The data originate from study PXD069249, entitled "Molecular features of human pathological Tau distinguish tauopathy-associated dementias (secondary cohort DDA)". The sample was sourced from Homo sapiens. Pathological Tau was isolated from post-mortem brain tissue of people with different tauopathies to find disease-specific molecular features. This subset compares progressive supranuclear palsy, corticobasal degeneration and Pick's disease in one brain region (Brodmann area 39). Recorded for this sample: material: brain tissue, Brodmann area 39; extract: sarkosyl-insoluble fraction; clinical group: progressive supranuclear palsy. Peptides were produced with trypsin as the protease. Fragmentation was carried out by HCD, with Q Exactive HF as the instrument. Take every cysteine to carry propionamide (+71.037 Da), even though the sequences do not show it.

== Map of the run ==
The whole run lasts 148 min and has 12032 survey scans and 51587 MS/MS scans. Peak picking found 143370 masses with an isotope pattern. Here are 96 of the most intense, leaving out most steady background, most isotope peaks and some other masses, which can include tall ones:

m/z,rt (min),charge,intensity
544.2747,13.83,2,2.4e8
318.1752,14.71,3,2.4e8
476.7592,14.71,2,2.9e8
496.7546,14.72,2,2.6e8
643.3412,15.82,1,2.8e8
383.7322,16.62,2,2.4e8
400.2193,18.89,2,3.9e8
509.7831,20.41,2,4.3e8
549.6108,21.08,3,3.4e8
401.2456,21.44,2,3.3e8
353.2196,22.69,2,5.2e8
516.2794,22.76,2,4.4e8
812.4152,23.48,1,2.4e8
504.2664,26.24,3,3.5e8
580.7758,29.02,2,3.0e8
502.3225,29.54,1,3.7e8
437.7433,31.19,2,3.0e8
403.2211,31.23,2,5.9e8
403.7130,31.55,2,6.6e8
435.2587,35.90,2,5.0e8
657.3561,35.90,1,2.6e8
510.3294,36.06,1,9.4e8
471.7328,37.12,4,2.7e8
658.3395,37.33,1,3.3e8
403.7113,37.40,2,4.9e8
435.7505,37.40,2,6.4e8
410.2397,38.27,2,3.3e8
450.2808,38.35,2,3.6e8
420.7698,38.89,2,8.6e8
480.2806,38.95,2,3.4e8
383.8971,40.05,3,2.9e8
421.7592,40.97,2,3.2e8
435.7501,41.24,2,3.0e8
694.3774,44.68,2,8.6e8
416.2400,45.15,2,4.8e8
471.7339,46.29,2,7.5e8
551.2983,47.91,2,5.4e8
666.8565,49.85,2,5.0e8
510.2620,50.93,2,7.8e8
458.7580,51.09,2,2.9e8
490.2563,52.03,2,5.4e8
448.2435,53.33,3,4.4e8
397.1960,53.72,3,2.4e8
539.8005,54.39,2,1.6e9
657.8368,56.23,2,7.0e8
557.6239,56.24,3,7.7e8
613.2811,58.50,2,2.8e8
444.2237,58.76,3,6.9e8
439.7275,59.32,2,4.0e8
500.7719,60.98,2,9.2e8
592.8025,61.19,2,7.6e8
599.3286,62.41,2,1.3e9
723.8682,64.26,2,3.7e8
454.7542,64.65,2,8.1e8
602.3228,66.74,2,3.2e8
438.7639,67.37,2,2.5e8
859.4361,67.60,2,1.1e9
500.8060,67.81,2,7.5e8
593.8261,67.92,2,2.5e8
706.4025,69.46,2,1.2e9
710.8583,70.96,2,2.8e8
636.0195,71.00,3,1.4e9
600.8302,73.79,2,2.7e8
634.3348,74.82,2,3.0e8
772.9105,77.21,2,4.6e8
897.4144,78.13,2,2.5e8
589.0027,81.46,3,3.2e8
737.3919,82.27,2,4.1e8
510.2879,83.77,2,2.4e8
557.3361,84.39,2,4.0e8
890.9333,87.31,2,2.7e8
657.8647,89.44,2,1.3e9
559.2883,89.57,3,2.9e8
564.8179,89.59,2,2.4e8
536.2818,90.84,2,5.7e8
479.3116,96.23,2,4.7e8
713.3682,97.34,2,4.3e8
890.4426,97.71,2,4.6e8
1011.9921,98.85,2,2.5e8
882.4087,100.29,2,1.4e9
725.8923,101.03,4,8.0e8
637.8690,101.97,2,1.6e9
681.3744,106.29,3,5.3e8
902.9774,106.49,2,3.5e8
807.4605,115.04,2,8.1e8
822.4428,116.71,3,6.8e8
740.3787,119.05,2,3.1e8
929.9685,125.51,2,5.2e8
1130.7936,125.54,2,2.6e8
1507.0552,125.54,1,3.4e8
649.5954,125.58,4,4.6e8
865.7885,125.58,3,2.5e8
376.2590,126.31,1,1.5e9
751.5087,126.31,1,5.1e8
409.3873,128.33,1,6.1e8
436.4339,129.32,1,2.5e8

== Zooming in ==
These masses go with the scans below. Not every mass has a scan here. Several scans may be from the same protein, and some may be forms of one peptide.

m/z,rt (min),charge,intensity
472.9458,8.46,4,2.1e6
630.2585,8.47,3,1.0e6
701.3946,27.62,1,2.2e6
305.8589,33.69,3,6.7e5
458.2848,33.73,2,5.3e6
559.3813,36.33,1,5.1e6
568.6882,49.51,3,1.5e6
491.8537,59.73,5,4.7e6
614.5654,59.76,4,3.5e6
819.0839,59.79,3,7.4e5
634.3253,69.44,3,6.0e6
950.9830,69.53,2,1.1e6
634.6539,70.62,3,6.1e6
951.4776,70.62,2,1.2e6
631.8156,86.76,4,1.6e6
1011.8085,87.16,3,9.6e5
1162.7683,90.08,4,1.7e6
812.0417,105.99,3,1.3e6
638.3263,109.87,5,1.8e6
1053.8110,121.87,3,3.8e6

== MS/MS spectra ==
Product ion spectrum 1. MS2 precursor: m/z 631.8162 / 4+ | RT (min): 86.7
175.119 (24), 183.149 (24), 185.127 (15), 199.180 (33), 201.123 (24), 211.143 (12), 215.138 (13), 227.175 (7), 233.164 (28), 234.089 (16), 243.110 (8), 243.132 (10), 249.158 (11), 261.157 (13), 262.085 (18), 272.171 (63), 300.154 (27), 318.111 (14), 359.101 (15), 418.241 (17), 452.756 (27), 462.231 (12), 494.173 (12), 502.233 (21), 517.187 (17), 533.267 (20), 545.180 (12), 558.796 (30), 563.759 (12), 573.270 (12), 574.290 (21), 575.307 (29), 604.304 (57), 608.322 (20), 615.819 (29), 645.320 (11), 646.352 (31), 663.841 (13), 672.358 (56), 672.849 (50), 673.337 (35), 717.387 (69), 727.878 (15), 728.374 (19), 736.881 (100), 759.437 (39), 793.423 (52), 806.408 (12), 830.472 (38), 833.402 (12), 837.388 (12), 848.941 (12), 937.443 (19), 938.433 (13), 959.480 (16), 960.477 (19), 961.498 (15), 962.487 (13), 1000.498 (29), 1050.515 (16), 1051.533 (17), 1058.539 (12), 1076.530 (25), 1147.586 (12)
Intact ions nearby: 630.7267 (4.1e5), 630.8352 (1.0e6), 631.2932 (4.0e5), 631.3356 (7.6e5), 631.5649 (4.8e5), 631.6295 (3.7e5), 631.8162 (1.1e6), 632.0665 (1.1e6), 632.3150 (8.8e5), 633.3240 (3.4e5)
First choice: SCYSLANQLELNPDFSRPNRK with an M+1 precursor (85%)
Protein: Glycogen debranching enzyme (AGL, P35573)
Ions assigned: a_2 234.09, b_2 262.09, y_7^2 452.76, b_4-H2O 494.17, y_9^2 558.80, y_10^2 615.82, y_11-NH3^2 663.84, y_11^2 672.36, y_12-H2O^2 727.88, y_12-NH3^2 728.37, y_12^2 736.88, y_13^2 793.42, y_14-NH3^2 848.94

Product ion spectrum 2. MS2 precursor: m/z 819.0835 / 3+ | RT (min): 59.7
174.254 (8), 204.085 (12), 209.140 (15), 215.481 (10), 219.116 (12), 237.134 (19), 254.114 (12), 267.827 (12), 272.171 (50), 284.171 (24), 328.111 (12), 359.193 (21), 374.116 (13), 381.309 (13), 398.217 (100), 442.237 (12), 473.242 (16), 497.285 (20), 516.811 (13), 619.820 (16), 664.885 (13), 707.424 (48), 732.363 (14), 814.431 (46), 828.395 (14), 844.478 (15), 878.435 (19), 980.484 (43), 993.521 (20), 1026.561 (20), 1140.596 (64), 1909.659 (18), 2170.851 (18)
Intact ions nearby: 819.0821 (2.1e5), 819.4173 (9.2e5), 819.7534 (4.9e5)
First choice: LFHVSEDPSDLNEKHPNLVHK (90%)
Protein: Glycogen debranching enzyme (AGL, P35573)
Ions assigned: y_2 284.17, b_3 398.22, b_4 497.29, y_11^2 664.89, y_6 707.42, y_19^3 732.36, y_14^2 814.43, b_7 828.40, y_7 844.48

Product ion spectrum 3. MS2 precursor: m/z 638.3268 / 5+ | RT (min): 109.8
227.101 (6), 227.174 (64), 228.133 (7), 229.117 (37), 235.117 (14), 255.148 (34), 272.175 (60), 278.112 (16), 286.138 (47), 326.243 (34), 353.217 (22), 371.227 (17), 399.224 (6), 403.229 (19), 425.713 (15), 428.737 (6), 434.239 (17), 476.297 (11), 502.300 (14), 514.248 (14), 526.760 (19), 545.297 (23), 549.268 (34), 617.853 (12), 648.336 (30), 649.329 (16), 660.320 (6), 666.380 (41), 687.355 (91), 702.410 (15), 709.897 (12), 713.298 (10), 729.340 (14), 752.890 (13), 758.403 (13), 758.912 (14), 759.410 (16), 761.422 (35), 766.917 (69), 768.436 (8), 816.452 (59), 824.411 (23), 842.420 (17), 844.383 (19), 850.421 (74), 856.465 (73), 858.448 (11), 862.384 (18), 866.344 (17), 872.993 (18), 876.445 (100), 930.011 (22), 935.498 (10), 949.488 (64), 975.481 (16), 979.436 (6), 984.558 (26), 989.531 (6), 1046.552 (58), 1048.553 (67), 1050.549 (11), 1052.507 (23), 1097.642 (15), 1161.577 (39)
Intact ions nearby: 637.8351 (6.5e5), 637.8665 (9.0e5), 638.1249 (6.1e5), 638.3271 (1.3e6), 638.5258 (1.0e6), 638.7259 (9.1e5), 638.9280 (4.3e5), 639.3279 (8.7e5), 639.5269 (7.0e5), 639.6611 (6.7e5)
First choice: WIQEHPECAYNLVNSPHLKPAWVLDR with an M+1 precursor (98%)
Protein: Glycogen debranching enzyme (AGL, P35573)
Ions assigned: a_2 272.18, y_3 403.23, y_7^2 428.74, internal PHLK 476.30, y_4 502.30, y_10^2 617.85, y_11^2 666.38, y_12^2 709.90, b_11-NH3^2 713.30, y_13-NH3^2 758.40, y_13-NH3^2 13C 758.91, y_6 759.41, y_13^2 766.92, y_14^2 816.45, y_7 856.47, y_15^2 872.99, y_16^2 930.01, y_8 984.56, y_9 1097.64

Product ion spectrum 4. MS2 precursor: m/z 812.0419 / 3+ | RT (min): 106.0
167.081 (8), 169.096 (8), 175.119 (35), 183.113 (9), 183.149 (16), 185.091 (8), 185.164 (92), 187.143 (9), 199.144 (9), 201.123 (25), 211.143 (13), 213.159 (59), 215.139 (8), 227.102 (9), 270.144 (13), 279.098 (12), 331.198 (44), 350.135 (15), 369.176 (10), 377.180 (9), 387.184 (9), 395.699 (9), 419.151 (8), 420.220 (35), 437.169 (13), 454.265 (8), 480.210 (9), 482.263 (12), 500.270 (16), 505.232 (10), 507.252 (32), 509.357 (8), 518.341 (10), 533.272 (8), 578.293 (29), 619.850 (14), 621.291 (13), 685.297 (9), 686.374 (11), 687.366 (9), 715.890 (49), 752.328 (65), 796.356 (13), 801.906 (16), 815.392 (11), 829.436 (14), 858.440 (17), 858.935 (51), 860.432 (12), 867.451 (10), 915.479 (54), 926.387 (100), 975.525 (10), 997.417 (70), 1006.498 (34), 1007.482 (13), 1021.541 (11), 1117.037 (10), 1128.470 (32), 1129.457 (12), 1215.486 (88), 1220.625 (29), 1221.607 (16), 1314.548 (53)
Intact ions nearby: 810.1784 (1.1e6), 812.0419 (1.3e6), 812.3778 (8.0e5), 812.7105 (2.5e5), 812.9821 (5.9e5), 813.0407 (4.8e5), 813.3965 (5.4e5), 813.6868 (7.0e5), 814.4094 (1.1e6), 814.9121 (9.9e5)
First choice: SAYDALPSTTIVSMACCASGSTR (99%)
Protein: Glycogen debranching enzyme (AGL, P35573)
Ions assigned: y_1 175.12, internal AYD 350.14, internal PSTT 387.18, b_4-H2O 419.15, y_4 420.22, b_4 437.17, internal PSTTI 500.27, y_5 507.25, y_6 578.29, b_6 621.29, y_7 752.33, y_8 926.39, y_9 997.42, b_10 1007.48, y_10 1128.47, y_11 1215.49, y_12 1314.55

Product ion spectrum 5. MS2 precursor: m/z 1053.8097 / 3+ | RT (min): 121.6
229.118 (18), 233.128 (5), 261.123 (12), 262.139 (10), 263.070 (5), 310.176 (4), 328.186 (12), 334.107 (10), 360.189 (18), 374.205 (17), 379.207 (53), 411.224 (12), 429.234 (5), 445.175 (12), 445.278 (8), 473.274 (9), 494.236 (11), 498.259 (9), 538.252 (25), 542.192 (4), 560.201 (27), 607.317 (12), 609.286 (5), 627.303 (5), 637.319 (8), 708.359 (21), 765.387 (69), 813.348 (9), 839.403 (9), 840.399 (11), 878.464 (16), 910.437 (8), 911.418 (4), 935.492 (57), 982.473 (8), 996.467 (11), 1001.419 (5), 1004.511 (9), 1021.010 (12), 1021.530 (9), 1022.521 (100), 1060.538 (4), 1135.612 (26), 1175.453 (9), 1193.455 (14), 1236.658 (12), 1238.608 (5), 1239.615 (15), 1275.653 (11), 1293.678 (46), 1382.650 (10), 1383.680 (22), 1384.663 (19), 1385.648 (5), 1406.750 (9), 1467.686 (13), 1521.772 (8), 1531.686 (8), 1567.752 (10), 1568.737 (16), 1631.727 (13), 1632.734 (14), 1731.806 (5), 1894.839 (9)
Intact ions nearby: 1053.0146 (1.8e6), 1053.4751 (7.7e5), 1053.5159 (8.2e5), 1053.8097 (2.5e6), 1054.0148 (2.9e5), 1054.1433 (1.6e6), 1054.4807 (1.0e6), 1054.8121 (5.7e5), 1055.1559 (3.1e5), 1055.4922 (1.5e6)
First choice: EVVTSEDGSDCPEAM(ox)DLGTLSGIGTLDGFR with an M+1 precursor (90%); else EVVTSEDGSDCP(ox)EAMDLGTLSGIGTLDGFR with an M+1 precursor (10%)
Protein: Fibrinogen alpha chain (FGA, P02671)
Ions assigned, assuming the first: b_2 229.12, internal M(ox)D 263.07, b_3-H2O 310.18, b_3 328.19, internal AM(ox)D 334.11, y_3 379.21, b_4-H2O 411.22, b_4 429.23, internal PEAM(ox) 445.18, y_4 494.24, b_5-H2O 498.26, internal PEAM(ox)D 560.20, y_5 607.32, b_6-H2O 627.30, y_6 708.36, y_7 765.39, y_8 878.46, y_9 935.49, b_10-H2O 1001.42, y_10-H2O 1004.51, y_10 1022.52, y_11 1135.61, b_11-H2O 1175.45, b_11 1193.46, y_12 1236.66, y_13-H2O 1275.65, y_13 1293.68, y_14 1406.75, y_15 1521.77

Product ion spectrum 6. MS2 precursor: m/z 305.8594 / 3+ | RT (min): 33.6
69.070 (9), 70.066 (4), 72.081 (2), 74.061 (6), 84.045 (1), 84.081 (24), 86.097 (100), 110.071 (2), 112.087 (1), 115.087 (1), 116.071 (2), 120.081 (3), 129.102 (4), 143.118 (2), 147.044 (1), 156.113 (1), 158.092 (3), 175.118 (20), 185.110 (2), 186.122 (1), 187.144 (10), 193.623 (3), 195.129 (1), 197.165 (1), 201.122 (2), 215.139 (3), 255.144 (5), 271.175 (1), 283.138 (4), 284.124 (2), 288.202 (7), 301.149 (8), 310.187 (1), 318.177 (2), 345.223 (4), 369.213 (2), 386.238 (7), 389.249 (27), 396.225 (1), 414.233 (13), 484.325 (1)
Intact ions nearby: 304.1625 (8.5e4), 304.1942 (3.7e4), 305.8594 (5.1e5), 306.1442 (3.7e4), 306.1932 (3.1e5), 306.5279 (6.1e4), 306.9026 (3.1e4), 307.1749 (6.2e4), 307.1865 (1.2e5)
First choice: KGDIITIR (99%)
Protein: Myelin P2 protein (PMP2, P02689)
Ions assigned: imm T 74.06, imm K-NH3 84.08, imm L/I 86.10, imm R-NH3 112.09, y_1-NH3 158.09, y_1 175.12, b_2 186.12, internal IT-CO 187.14, y_3^2 195.13, internal IT 215.14, y_2-NH3 271.18, b_3-H2O 283.14, b_3-NH3 284.12, y_2 288.20, b_3 301.15, a_4 386.24, y_3 389.25, b_4-H2O 396.23, b_4 414.23, y_4-H2O 484.33

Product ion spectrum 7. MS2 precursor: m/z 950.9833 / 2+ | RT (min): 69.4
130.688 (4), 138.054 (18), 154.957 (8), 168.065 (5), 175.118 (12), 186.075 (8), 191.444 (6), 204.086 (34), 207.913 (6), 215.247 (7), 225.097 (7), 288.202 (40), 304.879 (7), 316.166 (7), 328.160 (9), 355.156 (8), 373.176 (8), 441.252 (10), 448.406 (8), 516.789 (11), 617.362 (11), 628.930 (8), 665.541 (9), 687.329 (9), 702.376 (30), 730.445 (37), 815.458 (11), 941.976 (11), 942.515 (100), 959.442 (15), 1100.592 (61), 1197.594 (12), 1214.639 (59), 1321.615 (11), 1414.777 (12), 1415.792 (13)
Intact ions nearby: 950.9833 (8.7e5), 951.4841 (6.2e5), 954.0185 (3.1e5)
First choice: KDENSINGTPDITVEIR (99%)
Protein: Glycogen debranching enzyme (AGL, P35573)
Ions assigned: y_1 175.12, y_2 288.20, b_3-H2O 355.16, b_3 373.18, y_5 617.36, b_6 687.33, y_6 730.45, p-H2O^2 941.98, y_8 942.52, b_9 959.44, y_10 1100.59, y_11 1214.64

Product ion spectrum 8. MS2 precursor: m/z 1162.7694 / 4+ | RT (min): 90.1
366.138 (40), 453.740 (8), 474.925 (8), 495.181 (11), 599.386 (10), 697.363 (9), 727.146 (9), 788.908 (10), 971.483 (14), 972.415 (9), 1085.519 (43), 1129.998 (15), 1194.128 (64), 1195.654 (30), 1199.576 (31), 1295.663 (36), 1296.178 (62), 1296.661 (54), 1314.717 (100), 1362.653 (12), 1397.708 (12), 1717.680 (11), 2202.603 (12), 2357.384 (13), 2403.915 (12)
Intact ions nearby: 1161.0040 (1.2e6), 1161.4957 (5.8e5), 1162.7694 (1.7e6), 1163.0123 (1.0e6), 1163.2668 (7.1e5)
First choice: none found

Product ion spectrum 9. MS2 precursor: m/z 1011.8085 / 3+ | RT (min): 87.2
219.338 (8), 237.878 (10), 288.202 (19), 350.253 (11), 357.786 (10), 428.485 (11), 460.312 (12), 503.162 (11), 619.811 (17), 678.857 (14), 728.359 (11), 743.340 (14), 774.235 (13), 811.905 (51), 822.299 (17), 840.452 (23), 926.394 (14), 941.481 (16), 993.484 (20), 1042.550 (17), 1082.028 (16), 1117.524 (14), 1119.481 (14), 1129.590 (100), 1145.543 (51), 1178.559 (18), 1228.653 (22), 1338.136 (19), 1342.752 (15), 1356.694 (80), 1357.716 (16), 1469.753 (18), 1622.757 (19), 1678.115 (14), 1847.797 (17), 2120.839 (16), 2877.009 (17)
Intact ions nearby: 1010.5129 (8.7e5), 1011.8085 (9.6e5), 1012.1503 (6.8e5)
First choice: VGDSPCLGAGGYADN(deam)DIGAVSTTGHGESILK (75%)
Protein: Isoaspartyl peptidase/L-asparaginase (ASRGL1, Q7L266), if the peptide is right
Ions assigned: y_4 460.31, y_14^2 678.86, b_7 743.34, y_8 840.45, y_10 1042.55, y_22^2 1082.03, y_23^2 1117.52, y_11 1129.59, y_12 1228.65, y_27^2 1338.14, y_14 1356.69

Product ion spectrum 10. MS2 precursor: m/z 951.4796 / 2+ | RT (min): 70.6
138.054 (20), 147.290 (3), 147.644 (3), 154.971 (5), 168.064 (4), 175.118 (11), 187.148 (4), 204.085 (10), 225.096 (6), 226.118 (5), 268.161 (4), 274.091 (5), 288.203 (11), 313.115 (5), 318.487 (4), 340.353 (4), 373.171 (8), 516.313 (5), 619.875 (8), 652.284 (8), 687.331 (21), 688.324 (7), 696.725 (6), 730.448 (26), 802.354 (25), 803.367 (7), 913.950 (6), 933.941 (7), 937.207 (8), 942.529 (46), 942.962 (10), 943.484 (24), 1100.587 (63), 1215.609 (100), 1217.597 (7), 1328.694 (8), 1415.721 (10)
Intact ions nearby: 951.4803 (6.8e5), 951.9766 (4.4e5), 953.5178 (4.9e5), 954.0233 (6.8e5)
Compared with scan 7, the neutral mass is about 0.99 Da heavier. Shared peaks include that scan's b_3, b_6, y_1, y_2, y_6, y_8 and y_10. Moved by the same mass: scan 7's y_11 to 1215.61.
First choice: KDENSIN(deam)GTPDITVEIR (99%)
Protein: Glycogen debranching enzyme (AGL, P35573)
Ions assigned: y_1 175.12, b_2-H2O 226.12, y_2 288.20, b_3 373.17, y_4 516.31, b_6 687.33, y_6 730.45, b_7 802.35, y_8 942.53, p-NH3^2 942.96, y_10 1100.59, y_11 1215.61, y_12 1328.69, y_13 1415.72

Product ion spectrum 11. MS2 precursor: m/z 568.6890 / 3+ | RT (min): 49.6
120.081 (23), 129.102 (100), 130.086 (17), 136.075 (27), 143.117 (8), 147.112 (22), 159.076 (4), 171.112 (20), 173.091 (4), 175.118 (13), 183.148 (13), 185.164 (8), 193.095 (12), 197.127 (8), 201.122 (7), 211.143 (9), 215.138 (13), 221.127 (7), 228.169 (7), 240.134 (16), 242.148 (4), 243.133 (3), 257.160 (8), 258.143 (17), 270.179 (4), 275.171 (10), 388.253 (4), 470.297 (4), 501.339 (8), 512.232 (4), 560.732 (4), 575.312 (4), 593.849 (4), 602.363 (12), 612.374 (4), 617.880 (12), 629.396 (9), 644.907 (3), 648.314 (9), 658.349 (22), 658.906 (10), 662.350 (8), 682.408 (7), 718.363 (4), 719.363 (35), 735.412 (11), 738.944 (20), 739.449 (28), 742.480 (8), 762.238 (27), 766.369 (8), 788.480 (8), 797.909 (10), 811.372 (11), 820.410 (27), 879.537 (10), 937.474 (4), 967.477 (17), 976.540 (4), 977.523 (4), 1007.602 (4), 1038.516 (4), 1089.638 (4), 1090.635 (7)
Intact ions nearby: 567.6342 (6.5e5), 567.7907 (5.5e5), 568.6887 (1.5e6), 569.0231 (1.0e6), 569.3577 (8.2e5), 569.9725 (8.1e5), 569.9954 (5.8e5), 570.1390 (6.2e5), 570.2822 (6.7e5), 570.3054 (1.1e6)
First choice: KVIEKVQHIQLLQK (99%)
Protein: Fibrinogen alpha chain (FGA, P02671)
Ions assigned: y_1-H2O 129.10, y_1-NH3 130.09, y_1 147.11, b_2-NH3 211.14, b_2 228.17, y_2-H2O 257.16, y_2-NH3 258.14, y_2 275.17, y_3 388.25, b_4 470.30, y_4 501.34, b_10-NH3^2 593.85, b_10^2 602.36, y_5-NH3 612.37, y_10^2 617.88, y_5 629.40, b_11^2 658.91, y_11^2 682.41, y_12^2 738.94, y_12^2 13C 739.45, y_6 742.48, y_13^2 788.48, y_7 879.54, y_8 1007.60, y_9-NH3 1089.64

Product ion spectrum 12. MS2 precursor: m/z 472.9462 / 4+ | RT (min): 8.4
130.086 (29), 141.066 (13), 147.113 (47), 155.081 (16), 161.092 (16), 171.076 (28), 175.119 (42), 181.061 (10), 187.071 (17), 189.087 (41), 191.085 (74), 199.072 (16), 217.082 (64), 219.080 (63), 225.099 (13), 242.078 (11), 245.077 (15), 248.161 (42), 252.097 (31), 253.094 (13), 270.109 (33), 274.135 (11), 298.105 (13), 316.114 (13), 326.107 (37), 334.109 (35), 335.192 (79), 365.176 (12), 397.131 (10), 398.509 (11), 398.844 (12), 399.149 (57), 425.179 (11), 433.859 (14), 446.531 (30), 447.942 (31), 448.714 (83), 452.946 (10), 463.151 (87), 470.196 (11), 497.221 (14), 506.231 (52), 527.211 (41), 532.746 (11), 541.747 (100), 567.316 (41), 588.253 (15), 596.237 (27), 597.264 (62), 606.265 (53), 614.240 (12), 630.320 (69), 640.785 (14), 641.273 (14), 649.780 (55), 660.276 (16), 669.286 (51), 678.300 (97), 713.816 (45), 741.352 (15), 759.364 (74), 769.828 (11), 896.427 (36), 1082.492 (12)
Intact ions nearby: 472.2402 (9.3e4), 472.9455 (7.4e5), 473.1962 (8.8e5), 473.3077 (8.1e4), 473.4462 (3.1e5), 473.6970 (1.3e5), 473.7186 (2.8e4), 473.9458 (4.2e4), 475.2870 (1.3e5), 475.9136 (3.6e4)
First choice: M(ox)ADEAGSEADHEGTHSTK (99%)
Protein: Fibrinogen alpha chain (FGA, P02671)
Ions assigned: y_1-NH3 130.09, y_1 147.11, b_2-CH4SO 155.08, internal ST-CO 161.09, internal ST-H2O 171.08, internal AD 187.07, internal ST 189.09, a_2 191.09, internal SE-H2O 199.07, internal SE 217.08, b_2 219.08, internal HS 225.10, internal DE 245.08, y_2 248.16, internal DH 253.09, b_3-CH4SO 270.11, internal ADE-H2O 298.11, internal ADE 316.11, b_3 334.11, y_3 335.19, b_4-CH4SO 399.15, internal HEGT 425.18, y_8^2 448.71, b_4 463.15, y_9-H2O^2 497.22, y_9^2 506.23, b_6-CH4SO 527.21, y_10-H2O^2 532.75, y_10^2 541.75, y_11-H2O^2 597.26, y_11^2 606.27, b_7-CH4SO 614.24, y_6 630.32, y_12-H2O^2 640.79, y_12-NH3^2 641.27, y_12^2 649.78, y_13-H2O^2 669.29, y_13^2 678.30, y_14^2 713.82, y_7-H2O 741.35, y_7 759.36, y_15-NH3^2 769.83, y_8 896.43, y_10 1082.49

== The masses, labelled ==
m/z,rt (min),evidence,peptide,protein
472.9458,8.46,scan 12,M(ox)ADEAGSEADHEGTHSTK,FGA
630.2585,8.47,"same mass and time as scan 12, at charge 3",M(ox)ADEAGSEADHEGTHSTK,FGA
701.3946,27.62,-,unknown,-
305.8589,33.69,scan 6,KGDIITIR,PMP2
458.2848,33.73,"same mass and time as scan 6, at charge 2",KGDIITIR,PMP2
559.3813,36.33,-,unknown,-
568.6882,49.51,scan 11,KVIEKVQHIQLLQK,FGA
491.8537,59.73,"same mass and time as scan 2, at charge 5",LFHVSEDPSDLNEKHPNLVHK,AGL
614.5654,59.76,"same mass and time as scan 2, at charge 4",LFHVSEDPSDLNEKHPNLVHK,AGL
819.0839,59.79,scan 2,LFHVSEDPSDLNEKHPNLVHK,AGL
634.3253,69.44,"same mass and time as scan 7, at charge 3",KDENSINGTPDITVEIR,AGL
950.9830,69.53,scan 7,KDENSINGTPDITVEIR,AGL
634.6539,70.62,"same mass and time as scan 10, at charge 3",KDENSIN(deam)GTPDITVEIR,AGL
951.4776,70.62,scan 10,KDENSIN(deam)GTPDITVEIR,AGL
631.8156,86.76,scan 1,SCYSLANQLELNPDFSRPNRK with an M+1 precursor,AGL
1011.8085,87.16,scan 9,VGDSPCLGAGGYADN(deam)DIGAVSTTGHGESILK (uncertain),"ASRGL1, if the peptide is right"
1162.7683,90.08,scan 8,unknown,-
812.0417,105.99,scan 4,SAYDALPSTTIVSMACCASGSTR,AGL
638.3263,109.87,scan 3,WIQEHPECAYNLVNSPHLKPAWVLDR with an M+1 precursor,AGL
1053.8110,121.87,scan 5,EVVTSEDGSDCPEAM(ox)DLGTLSGIGTLDGFR with an M+1 precursor (site uncertain),FGA

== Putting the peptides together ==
- Scans 1, 2, 3, 4, 7 and 10: 5 peptides of Glycogen debranching enzyme (AGL, P35573). These scans cover residues 171-191, 227-252, 636-658, 791-807 and 1338-1358 of its 1532 residues.
- Scans 5, 11 and 12: 3 peptides of Fibrinogen alpha chain (FGA, P02671). These scans cover residues 144-157, 481-510 and 603-620 of its 866 residues.